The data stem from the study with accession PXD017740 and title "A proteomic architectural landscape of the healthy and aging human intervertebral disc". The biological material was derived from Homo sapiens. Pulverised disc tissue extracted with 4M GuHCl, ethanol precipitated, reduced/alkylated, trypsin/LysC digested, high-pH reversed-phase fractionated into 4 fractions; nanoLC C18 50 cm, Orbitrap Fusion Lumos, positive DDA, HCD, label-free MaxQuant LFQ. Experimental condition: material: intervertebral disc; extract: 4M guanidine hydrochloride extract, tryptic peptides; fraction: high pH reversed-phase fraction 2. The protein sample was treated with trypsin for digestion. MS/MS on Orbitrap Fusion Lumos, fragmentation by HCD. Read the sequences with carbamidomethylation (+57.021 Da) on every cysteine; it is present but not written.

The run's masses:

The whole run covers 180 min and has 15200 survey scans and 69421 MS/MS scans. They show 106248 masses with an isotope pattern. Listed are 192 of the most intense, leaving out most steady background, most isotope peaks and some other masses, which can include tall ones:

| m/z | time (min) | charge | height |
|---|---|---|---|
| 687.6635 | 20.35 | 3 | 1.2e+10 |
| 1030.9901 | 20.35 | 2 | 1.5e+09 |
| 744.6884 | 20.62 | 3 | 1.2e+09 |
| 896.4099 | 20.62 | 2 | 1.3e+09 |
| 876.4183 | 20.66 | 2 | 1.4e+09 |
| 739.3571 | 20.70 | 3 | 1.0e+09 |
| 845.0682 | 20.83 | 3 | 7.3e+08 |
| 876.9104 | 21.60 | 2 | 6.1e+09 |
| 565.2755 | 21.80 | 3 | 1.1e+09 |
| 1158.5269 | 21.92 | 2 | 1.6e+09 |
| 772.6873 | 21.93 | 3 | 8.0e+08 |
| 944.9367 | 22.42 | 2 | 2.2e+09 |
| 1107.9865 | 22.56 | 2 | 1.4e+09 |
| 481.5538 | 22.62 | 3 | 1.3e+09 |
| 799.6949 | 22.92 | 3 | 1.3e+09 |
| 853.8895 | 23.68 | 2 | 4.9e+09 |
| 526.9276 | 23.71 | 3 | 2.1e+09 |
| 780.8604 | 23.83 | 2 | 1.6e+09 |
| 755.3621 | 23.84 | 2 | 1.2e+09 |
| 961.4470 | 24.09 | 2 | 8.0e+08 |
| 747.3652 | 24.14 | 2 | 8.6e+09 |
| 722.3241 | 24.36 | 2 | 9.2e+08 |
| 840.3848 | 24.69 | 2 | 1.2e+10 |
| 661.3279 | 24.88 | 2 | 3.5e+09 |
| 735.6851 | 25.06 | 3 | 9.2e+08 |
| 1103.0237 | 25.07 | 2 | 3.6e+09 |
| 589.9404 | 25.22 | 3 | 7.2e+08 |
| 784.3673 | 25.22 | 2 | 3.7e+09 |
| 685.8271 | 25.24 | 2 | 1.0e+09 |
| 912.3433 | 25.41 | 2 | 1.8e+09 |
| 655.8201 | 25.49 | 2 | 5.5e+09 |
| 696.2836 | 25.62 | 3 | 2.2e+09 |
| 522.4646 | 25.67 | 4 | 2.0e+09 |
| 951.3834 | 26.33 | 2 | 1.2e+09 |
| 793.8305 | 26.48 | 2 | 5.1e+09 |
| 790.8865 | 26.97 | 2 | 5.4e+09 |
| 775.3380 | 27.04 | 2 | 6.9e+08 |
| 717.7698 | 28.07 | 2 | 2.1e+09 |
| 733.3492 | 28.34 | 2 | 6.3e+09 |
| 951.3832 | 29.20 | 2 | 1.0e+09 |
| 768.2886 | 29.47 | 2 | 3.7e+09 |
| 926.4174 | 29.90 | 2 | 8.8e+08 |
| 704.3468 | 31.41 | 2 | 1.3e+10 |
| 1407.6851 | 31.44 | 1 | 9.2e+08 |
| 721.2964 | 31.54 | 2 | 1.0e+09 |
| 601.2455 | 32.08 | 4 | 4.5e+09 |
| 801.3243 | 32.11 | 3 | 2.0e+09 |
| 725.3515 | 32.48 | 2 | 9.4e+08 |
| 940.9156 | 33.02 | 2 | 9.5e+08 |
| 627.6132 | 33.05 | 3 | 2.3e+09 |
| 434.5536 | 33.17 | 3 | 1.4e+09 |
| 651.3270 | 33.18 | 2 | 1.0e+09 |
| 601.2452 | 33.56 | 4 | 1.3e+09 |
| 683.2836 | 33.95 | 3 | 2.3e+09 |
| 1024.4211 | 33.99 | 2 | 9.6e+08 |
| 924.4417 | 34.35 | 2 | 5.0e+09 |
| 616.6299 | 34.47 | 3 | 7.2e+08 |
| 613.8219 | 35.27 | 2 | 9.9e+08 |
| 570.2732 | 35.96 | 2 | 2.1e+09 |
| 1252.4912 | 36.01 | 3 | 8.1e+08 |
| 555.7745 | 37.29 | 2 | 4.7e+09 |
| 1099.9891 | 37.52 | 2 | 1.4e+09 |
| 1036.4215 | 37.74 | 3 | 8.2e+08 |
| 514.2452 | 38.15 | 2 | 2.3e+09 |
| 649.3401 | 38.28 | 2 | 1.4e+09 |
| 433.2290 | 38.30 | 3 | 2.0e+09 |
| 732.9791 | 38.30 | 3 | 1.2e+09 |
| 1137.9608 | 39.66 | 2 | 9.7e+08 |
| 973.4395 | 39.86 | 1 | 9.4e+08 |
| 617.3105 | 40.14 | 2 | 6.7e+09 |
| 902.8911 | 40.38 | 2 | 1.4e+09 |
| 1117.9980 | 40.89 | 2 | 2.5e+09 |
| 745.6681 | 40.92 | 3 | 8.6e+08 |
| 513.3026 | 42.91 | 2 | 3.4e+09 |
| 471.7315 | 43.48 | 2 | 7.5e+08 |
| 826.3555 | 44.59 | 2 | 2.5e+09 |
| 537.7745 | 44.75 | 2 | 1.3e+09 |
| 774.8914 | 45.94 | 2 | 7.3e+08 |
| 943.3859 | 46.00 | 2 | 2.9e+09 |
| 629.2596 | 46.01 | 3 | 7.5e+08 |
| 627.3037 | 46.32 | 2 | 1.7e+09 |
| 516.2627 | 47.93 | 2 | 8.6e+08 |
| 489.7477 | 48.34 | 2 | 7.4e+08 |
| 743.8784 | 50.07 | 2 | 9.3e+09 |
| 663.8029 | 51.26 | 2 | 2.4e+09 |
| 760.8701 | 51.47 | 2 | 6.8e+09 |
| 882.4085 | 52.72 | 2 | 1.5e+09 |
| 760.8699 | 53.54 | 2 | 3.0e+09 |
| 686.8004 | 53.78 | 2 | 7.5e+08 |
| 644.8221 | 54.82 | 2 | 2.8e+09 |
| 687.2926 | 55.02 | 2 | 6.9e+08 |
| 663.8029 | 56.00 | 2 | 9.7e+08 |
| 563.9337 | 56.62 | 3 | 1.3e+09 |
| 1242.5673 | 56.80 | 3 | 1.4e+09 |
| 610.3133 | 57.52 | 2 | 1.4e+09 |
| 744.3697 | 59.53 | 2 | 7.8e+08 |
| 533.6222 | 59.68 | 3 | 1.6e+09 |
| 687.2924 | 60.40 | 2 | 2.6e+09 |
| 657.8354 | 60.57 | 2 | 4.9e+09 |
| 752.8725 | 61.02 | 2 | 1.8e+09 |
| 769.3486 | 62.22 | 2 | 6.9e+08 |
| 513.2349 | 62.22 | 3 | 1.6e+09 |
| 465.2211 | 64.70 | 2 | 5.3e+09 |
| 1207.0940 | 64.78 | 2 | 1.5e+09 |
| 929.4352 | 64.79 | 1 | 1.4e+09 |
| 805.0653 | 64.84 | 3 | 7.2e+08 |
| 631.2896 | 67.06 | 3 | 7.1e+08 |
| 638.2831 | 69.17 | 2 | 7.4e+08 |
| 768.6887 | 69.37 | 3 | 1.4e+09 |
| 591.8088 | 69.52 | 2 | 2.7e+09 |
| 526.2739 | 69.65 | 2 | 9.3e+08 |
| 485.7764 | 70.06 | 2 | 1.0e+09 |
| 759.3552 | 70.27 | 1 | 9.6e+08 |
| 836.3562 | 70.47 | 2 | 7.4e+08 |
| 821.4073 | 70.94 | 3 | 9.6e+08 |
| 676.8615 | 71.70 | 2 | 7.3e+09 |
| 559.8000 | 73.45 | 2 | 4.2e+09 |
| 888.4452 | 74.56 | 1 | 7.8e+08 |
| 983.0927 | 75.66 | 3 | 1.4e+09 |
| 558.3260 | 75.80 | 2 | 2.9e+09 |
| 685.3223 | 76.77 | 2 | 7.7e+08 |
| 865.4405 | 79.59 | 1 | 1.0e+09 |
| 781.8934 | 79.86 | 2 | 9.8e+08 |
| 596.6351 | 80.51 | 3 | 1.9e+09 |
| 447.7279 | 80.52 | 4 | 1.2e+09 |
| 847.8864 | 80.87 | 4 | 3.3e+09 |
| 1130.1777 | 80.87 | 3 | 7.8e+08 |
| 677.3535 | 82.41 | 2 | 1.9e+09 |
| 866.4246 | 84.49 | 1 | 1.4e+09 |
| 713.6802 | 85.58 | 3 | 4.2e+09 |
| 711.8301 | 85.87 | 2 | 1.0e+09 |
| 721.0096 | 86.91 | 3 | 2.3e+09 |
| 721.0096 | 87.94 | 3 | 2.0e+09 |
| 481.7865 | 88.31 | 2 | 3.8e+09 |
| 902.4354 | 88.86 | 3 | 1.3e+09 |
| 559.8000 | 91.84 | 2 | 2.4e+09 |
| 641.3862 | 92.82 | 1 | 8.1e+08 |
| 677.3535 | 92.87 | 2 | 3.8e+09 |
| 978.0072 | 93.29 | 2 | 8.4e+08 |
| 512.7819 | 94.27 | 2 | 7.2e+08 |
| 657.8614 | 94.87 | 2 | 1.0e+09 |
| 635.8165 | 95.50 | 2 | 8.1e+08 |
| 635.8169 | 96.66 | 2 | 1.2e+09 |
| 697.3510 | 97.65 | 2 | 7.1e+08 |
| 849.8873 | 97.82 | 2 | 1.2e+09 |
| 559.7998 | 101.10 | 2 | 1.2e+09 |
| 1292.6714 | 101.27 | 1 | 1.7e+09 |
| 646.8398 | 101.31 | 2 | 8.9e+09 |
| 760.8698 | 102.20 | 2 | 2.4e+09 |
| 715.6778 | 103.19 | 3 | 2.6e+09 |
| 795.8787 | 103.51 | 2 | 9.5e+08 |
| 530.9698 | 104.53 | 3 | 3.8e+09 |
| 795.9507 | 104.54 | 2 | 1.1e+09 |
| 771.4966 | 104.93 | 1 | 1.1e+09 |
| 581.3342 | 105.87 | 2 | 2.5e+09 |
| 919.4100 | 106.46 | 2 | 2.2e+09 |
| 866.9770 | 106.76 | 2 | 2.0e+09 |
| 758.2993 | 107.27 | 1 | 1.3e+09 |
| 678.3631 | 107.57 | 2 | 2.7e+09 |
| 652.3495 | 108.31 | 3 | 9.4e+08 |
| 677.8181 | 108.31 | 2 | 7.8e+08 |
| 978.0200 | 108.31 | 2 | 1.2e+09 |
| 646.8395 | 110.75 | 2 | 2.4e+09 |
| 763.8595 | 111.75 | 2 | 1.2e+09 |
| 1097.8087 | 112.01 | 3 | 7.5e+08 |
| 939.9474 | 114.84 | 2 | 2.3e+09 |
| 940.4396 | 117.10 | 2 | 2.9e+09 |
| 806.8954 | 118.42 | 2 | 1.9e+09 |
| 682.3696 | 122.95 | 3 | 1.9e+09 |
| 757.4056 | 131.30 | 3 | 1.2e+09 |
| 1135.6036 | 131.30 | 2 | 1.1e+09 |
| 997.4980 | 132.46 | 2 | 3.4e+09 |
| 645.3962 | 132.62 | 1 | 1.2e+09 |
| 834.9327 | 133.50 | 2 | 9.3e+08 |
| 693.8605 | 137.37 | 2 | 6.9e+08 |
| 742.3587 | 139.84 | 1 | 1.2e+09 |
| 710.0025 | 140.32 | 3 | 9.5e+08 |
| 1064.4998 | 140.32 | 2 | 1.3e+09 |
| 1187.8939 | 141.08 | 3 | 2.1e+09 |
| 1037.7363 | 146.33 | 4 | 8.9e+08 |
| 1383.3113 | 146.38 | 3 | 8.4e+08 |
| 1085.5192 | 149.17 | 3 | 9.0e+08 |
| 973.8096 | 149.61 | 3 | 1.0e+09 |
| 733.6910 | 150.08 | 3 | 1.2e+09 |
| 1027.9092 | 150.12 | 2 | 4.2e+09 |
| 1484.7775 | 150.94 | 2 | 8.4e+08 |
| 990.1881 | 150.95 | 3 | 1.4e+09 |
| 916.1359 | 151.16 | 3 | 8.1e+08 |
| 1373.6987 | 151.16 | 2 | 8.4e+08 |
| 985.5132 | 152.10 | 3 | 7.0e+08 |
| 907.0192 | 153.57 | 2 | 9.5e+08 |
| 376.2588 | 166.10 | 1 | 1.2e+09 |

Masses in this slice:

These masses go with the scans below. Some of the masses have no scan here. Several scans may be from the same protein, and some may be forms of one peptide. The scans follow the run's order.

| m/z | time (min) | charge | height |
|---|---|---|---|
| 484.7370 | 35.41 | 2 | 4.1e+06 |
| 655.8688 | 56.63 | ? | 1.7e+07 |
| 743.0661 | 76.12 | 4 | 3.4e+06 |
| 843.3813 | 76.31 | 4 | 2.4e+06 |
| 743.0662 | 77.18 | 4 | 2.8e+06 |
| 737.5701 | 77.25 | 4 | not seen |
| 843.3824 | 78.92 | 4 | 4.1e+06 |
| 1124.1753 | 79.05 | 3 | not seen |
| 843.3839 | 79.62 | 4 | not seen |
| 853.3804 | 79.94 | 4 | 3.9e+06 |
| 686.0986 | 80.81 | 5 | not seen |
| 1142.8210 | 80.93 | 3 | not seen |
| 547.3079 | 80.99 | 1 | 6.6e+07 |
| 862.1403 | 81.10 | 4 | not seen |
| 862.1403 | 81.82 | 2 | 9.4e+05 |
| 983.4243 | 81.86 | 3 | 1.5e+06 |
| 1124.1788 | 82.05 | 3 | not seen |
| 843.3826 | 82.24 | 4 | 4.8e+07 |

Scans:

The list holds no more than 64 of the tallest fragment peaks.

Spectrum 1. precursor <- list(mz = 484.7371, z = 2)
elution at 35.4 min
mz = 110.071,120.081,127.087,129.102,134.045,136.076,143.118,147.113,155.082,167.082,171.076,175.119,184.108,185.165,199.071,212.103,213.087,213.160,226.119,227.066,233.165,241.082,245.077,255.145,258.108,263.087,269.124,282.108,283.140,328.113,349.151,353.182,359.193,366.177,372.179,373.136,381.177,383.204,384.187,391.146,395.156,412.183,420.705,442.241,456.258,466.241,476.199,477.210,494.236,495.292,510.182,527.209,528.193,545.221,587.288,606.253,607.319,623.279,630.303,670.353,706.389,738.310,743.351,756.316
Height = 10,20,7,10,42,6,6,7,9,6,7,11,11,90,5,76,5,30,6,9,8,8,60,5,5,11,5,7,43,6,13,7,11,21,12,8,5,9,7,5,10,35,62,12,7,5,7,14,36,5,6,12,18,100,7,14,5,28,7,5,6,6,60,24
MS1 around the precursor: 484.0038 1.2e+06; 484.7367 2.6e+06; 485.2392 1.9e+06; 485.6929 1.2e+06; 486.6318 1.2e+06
Best hit: LVPNPGQED (confidence 99%)
Peak labels: 134.045 = y1+ +D, 263.087 = y2+ +E, 391.146 = y3+ +Q, 545.221 = y5+ +PG, 756.316 = y7+ +PN, 213.160 = b2+ +LV, 706.389 = b7+, 245.077 = y2-H2O+, 373.136 = y3-H2O+, 527.209 = y5-H2O+, 528.193 = y5-NH3+, 738.310 = y7-H2O+, 185.165 = a2+, 269.124 = internal NPG, 283.140 = internal PGQ, 366.177 = internal PNPG, 412.183 = internal PGQE, 494.236 = internal PNPGQ, 623.279 = internal PNPGQE

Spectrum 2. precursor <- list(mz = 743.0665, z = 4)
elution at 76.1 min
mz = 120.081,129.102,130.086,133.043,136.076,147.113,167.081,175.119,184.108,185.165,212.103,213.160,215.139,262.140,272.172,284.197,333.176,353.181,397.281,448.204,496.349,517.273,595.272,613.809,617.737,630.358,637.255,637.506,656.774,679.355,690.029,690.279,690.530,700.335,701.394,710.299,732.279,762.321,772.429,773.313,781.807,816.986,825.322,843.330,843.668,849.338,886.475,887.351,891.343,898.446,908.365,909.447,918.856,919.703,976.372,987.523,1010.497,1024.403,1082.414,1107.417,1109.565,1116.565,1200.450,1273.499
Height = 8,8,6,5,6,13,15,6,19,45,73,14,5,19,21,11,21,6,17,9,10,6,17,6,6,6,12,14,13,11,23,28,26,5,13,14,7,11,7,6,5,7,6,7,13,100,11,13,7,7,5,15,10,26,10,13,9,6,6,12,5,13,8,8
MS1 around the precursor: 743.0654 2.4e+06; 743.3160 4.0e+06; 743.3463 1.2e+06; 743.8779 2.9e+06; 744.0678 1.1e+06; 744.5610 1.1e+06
Best hit: LVPNPGQEDADRDGVGDVCQDDFDADK with a sodium ion in place of a proton (+21.982 Da); the site is not settled (confidence 40%); else something unlisted (confidence 60%)
Peak labels: 147.113 = y1+ +K, 262.140 = y2+ +D, 333.176 = y3+ +A, 448.204 = y4+ +D, 595.272 = y5+ +F, 710.299 = y6+ +D, 825.322 = y7+ +D, 781.807 = y14++, 816.986 = y22+++, 1273.499 = y23++ +P, 849.338 = y23+++, 887.351 = y24+++ +N, 919.703 = y25+++ +P, 690.029 = y25++++, 213.160 = b2+ +LV, 129.102 = y1-H2O+, 130.086 = y1-NH3+, 908.365 = y16-H2O++, 185.165 = a2+, 120.081 = immonium F, 133.043 = immonium C(cam), 690.279 = y25++++ 13C, 690.530 = y25++++ 13C2

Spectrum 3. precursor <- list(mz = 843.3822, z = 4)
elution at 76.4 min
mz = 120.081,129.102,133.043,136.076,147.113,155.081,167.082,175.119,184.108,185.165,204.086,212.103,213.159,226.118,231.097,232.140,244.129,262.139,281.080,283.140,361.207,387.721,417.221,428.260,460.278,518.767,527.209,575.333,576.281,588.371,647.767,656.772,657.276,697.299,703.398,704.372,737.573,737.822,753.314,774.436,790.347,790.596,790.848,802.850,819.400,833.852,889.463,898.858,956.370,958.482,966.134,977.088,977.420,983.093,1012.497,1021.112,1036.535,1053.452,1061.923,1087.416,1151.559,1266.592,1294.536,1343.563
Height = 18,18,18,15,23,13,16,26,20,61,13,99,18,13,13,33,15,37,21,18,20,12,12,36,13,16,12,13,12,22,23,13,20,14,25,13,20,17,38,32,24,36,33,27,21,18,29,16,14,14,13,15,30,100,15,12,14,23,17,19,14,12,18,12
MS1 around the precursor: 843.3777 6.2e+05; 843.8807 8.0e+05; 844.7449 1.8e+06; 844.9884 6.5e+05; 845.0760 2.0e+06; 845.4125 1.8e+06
Best hit: LVPNPGQEDADRDGVGD(-h2o)VCQDDFDADKVVDK (confidence 10%); else LVPNPGQEDAD(-h2o)RDGVGDVCQDDFDADKVVDK (confidence 10%); else LVPNPGQEDADRD(-h2o)GVGDVCQDDFDADKVVDK (confidence 10%); else LVPNPGQED(-h2o)ADRDGVGDVCQDDFDADKVVDK (confidence 10%); else something unlisted (confidence 60%)
Peak labels (top candidate): 147.113 = y1+ +K, 262.139 = y2+ +D, 361.207 = y3+ +V, 460.278 = y4+ +V, 588.371 = y5+ +K, 703.398 = y6+ +D, 774.436 = y7+ +A, 387.721 = y7++, 889.463 = y8+ +D, 1036.535 = y9+ +F, 518.767 = y9++, 1151.559 = y10+ +D, 576.281 = y10++, 1266.592 = y11+ +D, 983.093 = y27+++, 1021.112 = y28+++ +N, 1053.452 = y29+++ +P, 790.347 = y29++++, 213.159 = b2+ +LV, 129.102 = y1-H2O+, 244.129 = y2-H2O+, 185.165 = a2+, 283.140 = internal PGQ, 527.209 = internal PGQED, 120.081 = immonium F, 133.043 = immonium C(cam), 790.596 = y29++++ 13C, 790.848 = y29++++ 13C2

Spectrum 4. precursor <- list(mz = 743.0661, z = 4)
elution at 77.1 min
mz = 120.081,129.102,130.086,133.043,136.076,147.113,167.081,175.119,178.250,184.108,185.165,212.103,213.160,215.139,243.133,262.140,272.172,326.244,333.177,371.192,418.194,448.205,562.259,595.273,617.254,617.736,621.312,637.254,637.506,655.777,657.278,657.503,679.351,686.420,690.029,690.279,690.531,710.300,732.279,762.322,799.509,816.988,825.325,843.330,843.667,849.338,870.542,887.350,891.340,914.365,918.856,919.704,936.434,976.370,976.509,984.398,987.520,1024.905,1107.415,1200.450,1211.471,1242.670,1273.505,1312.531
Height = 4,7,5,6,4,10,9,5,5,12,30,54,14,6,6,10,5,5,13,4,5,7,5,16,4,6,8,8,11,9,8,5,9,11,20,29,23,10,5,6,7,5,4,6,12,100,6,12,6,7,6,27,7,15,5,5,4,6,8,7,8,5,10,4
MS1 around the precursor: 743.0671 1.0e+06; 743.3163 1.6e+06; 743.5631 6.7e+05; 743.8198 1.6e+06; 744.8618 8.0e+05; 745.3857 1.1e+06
Best hit: LVPNPGQEDADRDGVGDVCQDDFDADK, carrying a sodium ion in place of a proton (+21.982 Da) at an undetermined site (confidence 40%); else something unlisted (confidence 60%)
Peak labels: 147.113 = y1+ +K, 262.140 = y2+ +D, 333.177 = y3+ +A, 448.205 = y4+ +D, 595.273 = y5+ +F, 710.300 = y6+ +D, 617.736 = y10++, 816.988 = y22+++, 1273.505 = y23++ +P, 849.338 = y23+++, 887.350 = y24+++ +N, 919.704 = y25+++ +P, 690.029 = y25++++, 213.160 = b2+ +LV, 129.102 = y1-H2O+, 130.086 = y1-NH3+, 185.165 = a2+, 371.192 = internal VGDV, 120.081 = immonium F, 133.043 = immonium C(cam), 690.279 = y25++++ 13C, 690.531 = y25++++ 13C2

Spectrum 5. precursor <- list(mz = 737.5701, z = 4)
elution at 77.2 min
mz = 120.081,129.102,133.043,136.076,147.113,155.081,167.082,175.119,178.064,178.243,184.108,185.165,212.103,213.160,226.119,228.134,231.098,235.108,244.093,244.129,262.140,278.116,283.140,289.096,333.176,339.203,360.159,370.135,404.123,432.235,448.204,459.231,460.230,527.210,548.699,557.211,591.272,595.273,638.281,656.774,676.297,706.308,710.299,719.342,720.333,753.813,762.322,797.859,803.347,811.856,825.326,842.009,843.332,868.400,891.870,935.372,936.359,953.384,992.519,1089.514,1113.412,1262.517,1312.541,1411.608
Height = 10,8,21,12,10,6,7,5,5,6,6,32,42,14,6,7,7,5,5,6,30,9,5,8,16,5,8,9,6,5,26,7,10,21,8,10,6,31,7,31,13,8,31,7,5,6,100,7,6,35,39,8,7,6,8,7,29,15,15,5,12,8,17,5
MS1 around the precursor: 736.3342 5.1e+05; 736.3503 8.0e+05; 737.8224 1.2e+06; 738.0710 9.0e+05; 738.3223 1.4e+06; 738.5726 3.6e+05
Best hit: LVPNPGQEDADRDGVGDVCQDDFDADK (confidence 90%)
Peak labels: 147.113 = y1+ +K, 262.140 = y2+ +D, 333.176 = y3+ +A, 448.204 = y4+ +D, 595.273 = y5+ +F, 710.299 = y6+ +D, 825.326 = y7+ +D, 953.384 = y8+ +Q, 1113.412 = y9+ +C, 557.211 = y9++, 1262.517 = y23++, 842.009 = y23+++, 213.160 = b2+ +LV, 868.400 = b17++, 129.102 = y1-H2O+, 244.129 = y2-H2O+, 935.372 = y8-H2O+, 936.359 = y8-NH3+, 548.699 = y9-NH3++, 185.165 = a2+, 283.140 = internal PGQ, 404.123 = internal CQD, 527.210 = internal PGQED, 120.081 = immonium F, 133.043 = immonium C(cam)

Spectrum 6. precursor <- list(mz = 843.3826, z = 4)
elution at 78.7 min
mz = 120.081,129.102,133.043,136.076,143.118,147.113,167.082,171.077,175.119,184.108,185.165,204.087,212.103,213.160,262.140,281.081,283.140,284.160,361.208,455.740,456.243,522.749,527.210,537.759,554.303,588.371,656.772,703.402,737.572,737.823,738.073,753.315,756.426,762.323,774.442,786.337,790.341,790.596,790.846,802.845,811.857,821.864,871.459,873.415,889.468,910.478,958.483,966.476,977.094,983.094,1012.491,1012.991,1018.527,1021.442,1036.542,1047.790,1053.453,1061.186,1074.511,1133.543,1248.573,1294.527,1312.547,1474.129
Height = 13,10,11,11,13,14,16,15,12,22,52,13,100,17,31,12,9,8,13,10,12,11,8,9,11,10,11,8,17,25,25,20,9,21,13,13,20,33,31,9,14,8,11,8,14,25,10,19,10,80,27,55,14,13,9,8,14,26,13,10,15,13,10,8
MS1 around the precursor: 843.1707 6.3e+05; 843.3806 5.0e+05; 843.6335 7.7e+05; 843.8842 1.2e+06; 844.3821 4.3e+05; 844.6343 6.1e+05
Best hit: no peptide assigned

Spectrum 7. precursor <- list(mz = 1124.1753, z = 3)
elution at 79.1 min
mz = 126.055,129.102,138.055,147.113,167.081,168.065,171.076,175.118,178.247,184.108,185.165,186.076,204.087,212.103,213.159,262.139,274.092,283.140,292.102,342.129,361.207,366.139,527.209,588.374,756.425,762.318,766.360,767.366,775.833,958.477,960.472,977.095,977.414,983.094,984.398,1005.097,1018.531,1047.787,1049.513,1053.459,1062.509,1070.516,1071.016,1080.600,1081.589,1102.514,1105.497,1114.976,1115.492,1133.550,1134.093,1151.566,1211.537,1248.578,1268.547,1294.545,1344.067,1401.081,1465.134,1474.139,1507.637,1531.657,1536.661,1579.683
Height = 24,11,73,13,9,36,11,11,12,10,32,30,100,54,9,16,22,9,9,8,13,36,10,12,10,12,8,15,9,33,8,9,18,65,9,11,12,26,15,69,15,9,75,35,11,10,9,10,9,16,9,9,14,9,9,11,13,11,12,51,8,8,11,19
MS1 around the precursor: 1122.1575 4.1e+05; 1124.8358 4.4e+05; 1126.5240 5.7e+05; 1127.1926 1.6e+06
Best hit: LVPNPGQEDADRDGVGDVCQDDFDAD(-h2o)KVVDK (confidence 35%); else something unlisted (confidence 65%)
Peak labels: 147.113 = y1+ +K, 262.139 = y2+ +D, 361.207 = y3+ +V, 588.374 = y5+ +KV, 756.425 = y7+ +AD(-h2o), 1018.531 = y9+ +FD, 1133.550 = y10+ +D, 1248.578 = y11+ +D, 1536.661 = y13+ +CQ, 1268.547 = y23++, 1474.139 = y27++, 1579.683 = y29++ +PN, 213.159 = b2+ +LV, 129.102 = y1-H2O+, 1465.134 = y27-H2O++, 1053.459 = b20-NH3++, 185.165 = a2+, 283.140 = internal PGQ, 527.209 = internal PGQED

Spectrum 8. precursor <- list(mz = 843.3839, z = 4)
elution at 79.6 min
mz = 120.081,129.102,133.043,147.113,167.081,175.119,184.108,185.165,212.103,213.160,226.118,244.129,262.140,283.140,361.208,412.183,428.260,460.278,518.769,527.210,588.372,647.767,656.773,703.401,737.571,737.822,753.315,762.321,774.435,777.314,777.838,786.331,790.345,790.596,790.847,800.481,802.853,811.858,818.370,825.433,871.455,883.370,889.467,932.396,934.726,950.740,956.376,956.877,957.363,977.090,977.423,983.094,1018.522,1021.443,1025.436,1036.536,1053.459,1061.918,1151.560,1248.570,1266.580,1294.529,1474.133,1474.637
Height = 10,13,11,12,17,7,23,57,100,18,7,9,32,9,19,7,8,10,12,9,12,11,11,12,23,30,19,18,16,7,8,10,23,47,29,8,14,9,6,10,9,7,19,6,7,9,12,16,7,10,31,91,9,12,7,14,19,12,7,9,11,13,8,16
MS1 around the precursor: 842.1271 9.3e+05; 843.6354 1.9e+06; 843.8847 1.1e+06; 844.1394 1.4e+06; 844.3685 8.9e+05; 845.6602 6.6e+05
Best hit: LVPNPGQED(-h2o)ADRDGVGDVCQDDFDADKVVDK (confidence 15%); else LVPNPGQEDAD(-h2o)RDGVGDVCQDDFDADKVVDK (confidence 15%); else LVPNPGQEDADRD(-h2o)GVGDVCQDDFDADKVVDK (confidence 15%); else LVPNPGQEDADRDGVGD(-h2o)VCQDDFDADKVVDK (confidence 15%); else something unlisted (confidence 40%)
Peak labels (top candidate): 147.113 = y1+ +K, 262.140 = y2+ +D, 361.208 = y3+ +V, 460.278 = y4+ +V, 588.372 = y5+ +K, 703.401 = y6+ +D, 774.435 = y7+ +A, 889.467 = y8+ +D, 1036.536 = y9+ +F, 518.769 = y9++, 1151.560 = y10+ +D, 1266.580 = y11+ +D, 777.838 = y13++ +CQ, 950.740 = y26+++, 1474.133 = y27++ +P, 983.094 = y27+++, 1053.459 = y29+++ +PN, 790.345 = y29++++, 213.160 = b2+ +LV, 129.102 = y1-H2O+, 244.129 = y2-H2O+, 871.455 = y8-H2O+, 1018.522 = y9-H2O+, 1248.570 = y11-H2O+, 818.370 = y14-H2O++, 185.165 = a2+, 184.108 = internal PN-CO, 212.103 = internal PN, 283.140 = internal PGQ, 412.183 = internal PGQE, 120.081 = immonium F, 133.043 = immonium C(cam), 790.596 = y29++++ 13C, 790.847 = y29++++ 13C2, 1474.637 = y27++ 13C

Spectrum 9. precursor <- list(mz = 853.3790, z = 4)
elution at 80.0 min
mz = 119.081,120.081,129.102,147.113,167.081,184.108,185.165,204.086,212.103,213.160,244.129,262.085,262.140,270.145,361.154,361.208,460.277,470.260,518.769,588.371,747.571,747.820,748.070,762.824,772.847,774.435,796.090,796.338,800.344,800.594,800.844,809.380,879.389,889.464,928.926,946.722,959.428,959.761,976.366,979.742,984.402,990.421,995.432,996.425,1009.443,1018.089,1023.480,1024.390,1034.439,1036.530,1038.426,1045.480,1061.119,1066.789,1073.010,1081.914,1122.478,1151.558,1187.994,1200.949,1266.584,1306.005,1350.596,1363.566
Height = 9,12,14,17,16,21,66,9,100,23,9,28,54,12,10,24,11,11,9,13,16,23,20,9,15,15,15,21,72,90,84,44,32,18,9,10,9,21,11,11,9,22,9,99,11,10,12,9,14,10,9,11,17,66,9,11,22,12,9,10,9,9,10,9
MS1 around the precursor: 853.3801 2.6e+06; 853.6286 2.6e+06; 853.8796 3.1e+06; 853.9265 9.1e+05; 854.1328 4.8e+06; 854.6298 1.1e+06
Relative to scan 5, the neutral mass is about 463.24 Da heavier. Shared peaks include that scan's b2+, y1+ and y2+. Moved by the same mass, divided by the ion's charge: scan 5's y23+++ to 996.425 (y27+++ here).
Best hit: LVPNPGQEDADRDGVGDVCQDDFDADKVVDK, carrying a sodium ion in place of a proton (+21.982 Da) at an undetermined site (confidence 90%)
Peak labels: 147.113 = y1+ +K, 262.140 = y2+ +D, 361.208 = y3+ +V, 460.277 = y4+ +V, 588.371 = y5+ +K, 774.435 = y7+ +AD, 889.464 = y8+ +D, 1036.530 = y9+ +F, 518.769 = y9++, 1151.558 = y10+ +D, 1266.584 = y11+ +D, 996.425 = y27+++, 1034.439 = y28+++ +N, 1066.789 = y29+++ +P, 800.344 = y29++++, 213.160 = b2+ +LV, 879.389 = b17++, 928.926 = b18++ +V, 1187.994 = b22++, 129.102 = y1-H2O+, 244.129 = y2-H2O+, 185.165 = a2+, 120.081 = immonium F, 800.594 = y29++++ 13C, 800.844 = y29++++ 13C2

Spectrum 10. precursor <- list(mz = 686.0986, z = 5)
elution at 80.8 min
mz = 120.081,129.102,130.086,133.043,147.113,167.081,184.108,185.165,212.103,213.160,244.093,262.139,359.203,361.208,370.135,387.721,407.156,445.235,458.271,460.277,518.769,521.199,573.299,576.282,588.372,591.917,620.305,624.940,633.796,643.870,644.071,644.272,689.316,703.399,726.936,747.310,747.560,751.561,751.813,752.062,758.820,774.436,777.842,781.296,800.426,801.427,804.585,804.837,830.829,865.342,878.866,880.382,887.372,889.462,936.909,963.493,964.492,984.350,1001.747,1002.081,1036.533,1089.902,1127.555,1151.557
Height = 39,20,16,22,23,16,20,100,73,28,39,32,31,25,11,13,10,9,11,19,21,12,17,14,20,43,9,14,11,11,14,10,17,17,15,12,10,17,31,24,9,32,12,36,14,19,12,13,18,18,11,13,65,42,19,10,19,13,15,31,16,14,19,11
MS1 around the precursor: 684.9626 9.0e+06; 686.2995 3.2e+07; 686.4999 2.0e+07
Relative to scan 9, the neutral mass is about 15.97 Da heavier. Shared peaks include scan 9's y3+, y4+, y5+, y7+, y8+, y9+, y9++ and y10+. Shifted by that mass, divided by the ion's charge: scan 9's b17++ to 887.372, b18++ to 936.909, y27+++ to 1001.747.
Best hit: LVPNPGQEDADRDGVGDVCQDDFDADKVVDK, carrying a calcium ion in place of two protons (+37.947 Da) at an undetermined site (confidence 90%)
Peak labels: 147.113 = y1+ +K, 262.139 = y2+ +D, 361.208 = y3+ +V, 460.277 = y4+ +V, 588.372 = y5+ +K, 703.399 = y6+ +D, 774.436 = y7+ +A, 387.721 = y7++, 889.462 = y8+ +D, 445.235 = y8++, 1036.533 = y9+ +F, 518.769 = y9++, 1151.557 = y10+ +D, 576.282 = y10++, 633.796 = y11++ +D, 777.842 = y13++ +CQ, 1001.747 = y27+++, 213.160 = b2+ +LV, 751.813 = b14++, 887.372 = b17++ +VGD, 936.909 = b18++ +V, 129.102 = y1-H2O+, 130.086 = y1-NH3+, 689.316 = y12-NH3++, 878.866 = b17-NH3++, 185.165 = a2+, 184.108 = internal PN-CO, 212.103 = internal PN, 244.093 = internal QD, 120.081 = immonium F, 133.043 = immonium C(cam), 1002.081 = y27+++ 13C

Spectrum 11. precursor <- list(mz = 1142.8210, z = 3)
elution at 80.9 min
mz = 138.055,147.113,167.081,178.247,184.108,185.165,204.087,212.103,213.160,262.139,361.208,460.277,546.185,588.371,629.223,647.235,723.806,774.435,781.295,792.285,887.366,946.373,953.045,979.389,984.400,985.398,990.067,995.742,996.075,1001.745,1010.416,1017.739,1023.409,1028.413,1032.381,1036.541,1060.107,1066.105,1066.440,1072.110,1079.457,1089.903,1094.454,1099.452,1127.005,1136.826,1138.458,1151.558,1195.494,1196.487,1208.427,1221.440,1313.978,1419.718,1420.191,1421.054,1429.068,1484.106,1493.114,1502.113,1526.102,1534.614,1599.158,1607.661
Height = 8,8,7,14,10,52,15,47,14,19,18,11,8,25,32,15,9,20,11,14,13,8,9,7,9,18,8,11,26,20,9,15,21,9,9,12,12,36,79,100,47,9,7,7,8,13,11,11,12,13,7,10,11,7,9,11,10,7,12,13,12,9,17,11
Best hit: LVPNPGQEDADRDGVGDVCQDDFDADKVVDK plus a calcium ion in place of two protons (+37.947 Da), site not determined (confidence 40%); else something unlisted (confidence 60%)
Peak labels: 147.113 = y1+ +K, 262.139 = y2+ +D, 361.208 = y3+ +V, 460.277 = y4+ +V, 588.371 = y5+ +K, 774.435 = y7+ +AD, 1151.558 = y10+ +DFD, 1010.416 = y18++, 1502.113 = y27++, 1607.661 = y29++ +PN, 1072.110 = y29+++, 213.160 = b2+ +LV, 887.366 = b17++, 1138.458 = b21++, 1484.106 = b27++, 1493.114 = y27-H2O++, 1599.158 = y29-NH3++, 185.165 = a2+, 1136.826 = precursor-H2O+++

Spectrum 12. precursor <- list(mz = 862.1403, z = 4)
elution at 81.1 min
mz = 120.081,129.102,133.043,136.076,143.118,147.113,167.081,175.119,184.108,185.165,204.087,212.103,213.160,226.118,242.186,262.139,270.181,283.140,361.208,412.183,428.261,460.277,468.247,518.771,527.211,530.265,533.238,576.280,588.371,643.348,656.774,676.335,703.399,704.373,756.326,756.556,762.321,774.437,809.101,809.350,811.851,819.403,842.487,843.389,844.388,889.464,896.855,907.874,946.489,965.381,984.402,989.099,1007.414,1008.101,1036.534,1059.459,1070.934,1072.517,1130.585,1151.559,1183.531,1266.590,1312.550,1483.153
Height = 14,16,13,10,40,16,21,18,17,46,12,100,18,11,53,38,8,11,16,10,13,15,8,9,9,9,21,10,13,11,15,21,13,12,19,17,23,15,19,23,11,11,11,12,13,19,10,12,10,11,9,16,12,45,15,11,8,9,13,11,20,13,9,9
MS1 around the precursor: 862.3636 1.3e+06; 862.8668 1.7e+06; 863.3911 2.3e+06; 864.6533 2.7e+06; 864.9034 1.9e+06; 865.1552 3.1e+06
Best hit: no peptide assigned

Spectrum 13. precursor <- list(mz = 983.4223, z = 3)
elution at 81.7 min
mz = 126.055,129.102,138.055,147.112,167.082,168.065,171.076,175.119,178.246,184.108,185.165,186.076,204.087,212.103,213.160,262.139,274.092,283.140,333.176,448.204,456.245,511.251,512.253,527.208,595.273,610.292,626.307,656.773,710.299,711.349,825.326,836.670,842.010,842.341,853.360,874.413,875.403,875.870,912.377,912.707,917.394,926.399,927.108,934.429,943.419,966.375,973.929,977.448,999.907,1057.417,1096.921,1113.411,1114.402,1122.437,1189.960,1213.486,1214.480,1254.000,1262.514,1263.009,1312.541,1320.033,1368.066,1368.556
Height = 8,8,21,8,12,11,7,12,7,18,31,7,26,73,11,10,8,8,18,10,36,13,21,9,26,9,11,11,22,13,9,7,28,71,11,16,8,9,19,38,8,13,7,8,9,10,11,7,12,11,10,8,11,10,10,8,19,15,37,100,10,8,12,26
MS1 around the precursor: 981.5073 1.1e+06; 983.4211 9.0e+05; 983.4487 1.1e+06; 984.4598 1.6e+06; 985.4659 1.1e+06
Compared with scan 5, the neutral mass is about 0.99 Da heavier. The peaks in common include that scan's b2+, y1+, y2+, y3+, y4+, y5+, y6+ and y7+. Shifted by that mass, divided by the ion's charge: that scan's y9+ to 1114.402, y23++ to 1263.009.
Best hit: LVPNPGQEDADRDGVGDVCQ(deam)DDFDADK (confidence 95%)
Peak labels: 147.112 = y1+ +K, 262.139 = y2+ +D, 333.176 = y3+ +A, 448.204 = y4+ +D, 595.273 = y5+ +F, 710.299 = y6+ +D, 825.326 = y7+ +D, 1114.402 = y9+ +CQ(deam), 999.907 = y18++, 1057.417 = y19++ +D, 1214.480 = y22++ +GQE, 1263.009 = y23++ +P, 1320.033 = y24++ +N, 1368.556 = y25++ +P, 912.707 = y25+++, 213.160 = b2+ +LV, 129.102 = y1-H2O+, 1254.000 = y23-H2O++, 185.165 = a2+, 283.140 = internal PGQ, 527.208 = internal PGQED

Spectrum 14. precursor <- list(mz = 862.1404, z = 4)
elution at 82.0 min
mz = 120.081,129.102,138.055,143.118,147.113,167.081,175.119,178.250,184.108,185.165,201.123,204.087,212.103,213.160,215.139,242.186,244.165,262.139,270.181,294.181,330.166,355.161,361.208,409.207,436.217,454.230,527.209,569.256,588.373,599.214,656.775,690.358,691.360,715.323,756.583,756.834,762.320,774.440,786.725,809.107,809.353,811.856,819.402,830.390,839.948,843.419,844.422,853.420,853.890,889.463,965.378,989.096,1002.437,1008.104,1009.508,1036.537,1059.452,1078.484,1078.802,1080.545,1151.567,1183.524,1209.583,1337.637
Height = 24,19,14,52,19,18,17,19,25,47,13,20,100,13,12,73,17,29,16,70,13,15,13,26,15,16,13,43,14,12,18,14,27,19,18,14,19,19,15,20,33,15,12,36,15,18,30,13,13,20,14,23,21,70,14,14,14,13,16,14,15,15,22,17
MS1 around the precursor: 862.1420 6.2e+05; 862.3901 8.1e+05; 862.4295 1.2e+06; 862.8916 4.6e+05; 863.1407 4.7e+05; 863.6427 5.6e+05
Best hit: none found

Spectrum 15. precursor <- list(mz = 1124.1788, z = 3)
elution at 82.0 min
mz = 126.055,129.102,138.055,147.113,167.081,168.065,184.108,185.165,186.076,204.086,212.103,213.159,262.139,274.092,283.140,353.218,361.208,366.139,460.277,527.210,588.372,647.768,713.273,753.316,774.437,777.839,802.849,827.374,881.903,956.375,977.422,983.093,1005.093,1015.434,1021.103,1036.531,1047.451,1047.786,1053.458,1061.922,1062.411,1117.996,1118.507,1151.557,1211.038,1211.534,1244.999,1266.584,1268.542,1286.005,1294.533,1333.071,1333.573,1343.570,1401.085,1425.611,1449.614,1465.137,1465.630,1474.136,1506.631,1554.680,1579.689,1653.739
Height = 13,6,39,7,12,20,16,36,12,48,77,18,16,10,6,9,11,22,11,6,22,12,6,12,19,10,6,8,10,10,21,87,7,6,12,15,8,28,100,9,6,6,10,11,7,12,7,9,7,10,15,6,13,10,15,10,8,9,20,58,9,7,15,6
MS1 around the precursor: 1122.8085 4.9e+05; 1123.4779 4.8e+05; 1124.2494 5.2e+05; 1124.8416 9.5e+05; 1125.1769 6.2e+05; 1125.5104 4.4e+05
Best hit: LVPNPGQEDADRD(-h2o)GVGDVCQDDFDADKVVDK (confidence 35%); else LVPNPGQEDADRDGVGD(-h2o)VCQDDFDADKVVDK (confidence 35%); else LVPNPGQEDAD(-h2o)RDGVGDVCQDDFDADKVVDK (confidence 10%); else something unlisted (confidence 20%)
Peak labels (top candidate): 147.113 = y1+ +K, 262.139 = y2+ +D, 361.208 = y3+ +V, 460.277 = y4+ +V, 588.372 = y5+ +K, 774.437 = y7+ +AD, 1036.531 = y9+ +FD, 1151.557 = y10+ +D, 1266.584 = y11+ +D, 1554.680 = y13+ +CQ, 777.839 = y13++, 1653.739 = y14+ +V, 827.374 = y14++, 1117.996 = y20++, 1211.038 = y22++ +AD, 1268.542 = y23++ +D, 1333.071 = y24++ +E, 1425.611 = y26++ +GQ, 1474.136 = y27++ +P, 1021.103 = y28+++ +N, 1579.689 = y29++ +P, 1053.458 = y29+++, 213.159 = b2+ +LV, 129.102 = y1-H2O+, 1465.137 = y27-H2O++, 1465.630 = y27-NH3++, 185.165 = a2+, 1118.507 = precursor-NH3+++, 283.140 = internal PGQ, 527.210 = internal PGQED, 1211.534 = y22++ 13C, 1333.573 = y24++ 13C

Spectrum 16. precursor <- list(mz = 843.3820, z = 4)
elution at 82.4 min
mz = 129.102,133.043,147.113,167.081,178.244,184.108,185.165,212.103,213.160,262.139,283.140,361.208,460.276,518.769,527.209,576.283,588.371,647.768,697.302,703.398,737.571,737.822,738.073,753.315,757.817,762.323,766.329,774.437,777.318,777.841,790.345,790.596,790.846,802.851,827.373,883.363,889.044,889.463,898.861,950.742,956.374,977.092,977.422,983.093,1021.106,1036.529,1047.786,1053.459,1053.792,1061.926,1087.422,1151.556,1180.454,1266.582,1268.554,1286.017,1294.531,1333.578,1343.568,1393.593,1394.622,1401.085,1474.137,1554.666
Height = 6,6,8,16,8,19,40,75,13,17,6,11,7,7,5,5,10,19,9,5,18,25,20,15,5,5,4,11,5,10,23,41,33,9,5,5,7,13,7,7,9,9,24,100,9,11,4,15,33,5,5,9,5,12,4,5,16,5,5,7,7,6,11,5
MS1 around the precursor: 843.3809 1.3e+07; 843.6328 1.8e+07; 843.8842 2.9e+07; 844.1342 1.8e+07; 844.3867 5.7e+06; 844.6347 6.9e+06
Best hit: LVPNPGQEDADRD(-h2o)GVGDVCQDDFDADKVVDK (confidence 20%); else LVPNPGQEDAD(-h2o)RDGVGDVCQDDFDADKVVDK (confidence 20%); else LVPNPGQED(-h2o)ADRDGVGDVCQDDFDADKVVDK (confidence 20%); else LVPNPGQEDADRDGVGD(-h2o)VCQDDFDADKVVDK (confidence 20%); else something unlisted (confidence 20%)
Peak labels (top candidate): 147.113 = y1+ +K, 262.139 = y2+ +D, 361.208 = y3+ +V, 460.276 = y4+ +V, 588.371 = y5+ +K, 703.398 = y6+ +D, 774.437 = y7+ +A, 889.463 = y8+ +D, 1036.529 = y9+ +F, 518.769 = y9++, 1151.556 = y10+ +D, 576.283 = y10++, 1266.582 = y11+ +D, 1554.666 = y13+ +CQ, 777.841 = y13++, 827.373 = y14++ +V, 1268.554 = y23++, 889.044 = y24+++ +E, 950.742 = y26+++ +GQ, 1474.137 = y27++ +P, 983.093 = y27+++, 1021.106 = y28+++ +N, 1053.459 = y29+++ +P, 790.345 = y29++++, 213.160 = b2+ +LV, 129.102 = y1-H2O+, 185.165 = a2+, 184.108 = internal PN-CO, 212.103 = internal PN, 283.140 = internal PGQ, 527.209 = internal PGQED, 133.043 = immonium C(cam), 790.596 = y29++++ 13C, 790.846 = y29++++ 13C2, 1053.792 = y29+++ 13C

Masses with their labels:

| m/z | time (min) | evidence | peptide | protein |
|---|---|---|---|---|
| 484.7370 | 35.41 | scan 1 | LVPNPGQED | COMP |
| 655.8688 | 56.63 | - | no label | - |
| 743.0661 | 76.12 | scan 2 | LVPNPGQEDADRDGVGDVCQDDFDADK plus a sodium ion in place of a proton (+21.982 Da), site not determined (only a guess) | COMP, if the peptide is right |
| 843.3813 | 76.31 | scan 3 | LVPNPGQEDADRDGVGD(-h2o)VCQDDFDADKVVDK (only a guess) | COMP, if the peptide is right |
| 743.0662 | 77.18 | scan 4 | LVPNPGQEDADRDGVGDVCQDDFDADK with a sodium ion in place of a proton (+21.982 Da); the site is not settled (only a guess) | COMP, if the peptide is right |
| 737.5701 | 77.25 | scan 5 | LVPNPGQEDADRDGVGDVCQDDFDADK | COMP |
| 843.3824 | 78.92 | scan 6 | no label | - |
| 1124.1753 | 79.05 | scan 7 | LVPNPGQEDADRDGVGDVCQDDFDAD(-h2o)KVVDK (only a guess) | COMP, if the peptide is right |
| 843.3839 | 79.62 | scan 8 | LVPNPGQED(-h2o)ADRDGVGDVCQDDFDADKVVDK (only a guess) | COMP, if the peptide is right |
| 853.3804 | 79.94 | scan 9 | LVPNPGQEDADRDGVGDVCQDDFDADKVVDK with a sodium ion in place of a proton (+21.982 Da); the site is not settled | COMP |
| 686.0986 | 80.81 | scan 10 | LVPNPGQEDADRDGVGDVCQDDFDADKVVDK with a calcium ion in place of two protons (+37.947 Da); the site is not settled | COMP |
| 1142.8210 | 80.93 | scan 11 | LVPNPGQEDADRDGVGDVCQDDFDADKVVDK plus a calcium ion in place of two protons (+37.947 Da), site not determined (only a guess) | COMP, if the peptide is right |
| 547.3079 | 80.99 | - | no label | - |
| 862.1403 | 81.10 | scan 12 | no label | - |
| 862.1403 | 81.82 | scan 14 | no label | - |
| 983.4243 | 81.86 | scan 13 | LVPNPGQEDADRDGVGDVCQ(deam)DDFDADK | COMP |
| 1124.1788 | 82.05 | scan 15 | LVPNPGQEDADRD(-h2o)GVGDVCQDDFDADKVVDK (site uncertain) | COMP |
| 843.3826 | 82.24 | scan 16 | LVPNPGQEDADRD(-h2o)GVGDVCQDDFDADKVVDK (site uncertain) | COMP |

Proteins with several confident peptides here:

- Scans 1, 5, 9, 10, 13, 15 and 16: 3 peptides of Cartilage oligomeric matrix protein (COMP, P49747). These scans cover residues 486-516 of its 757 residues. Scans 2, 3, 4, 7, 8 and 11 may belong here too.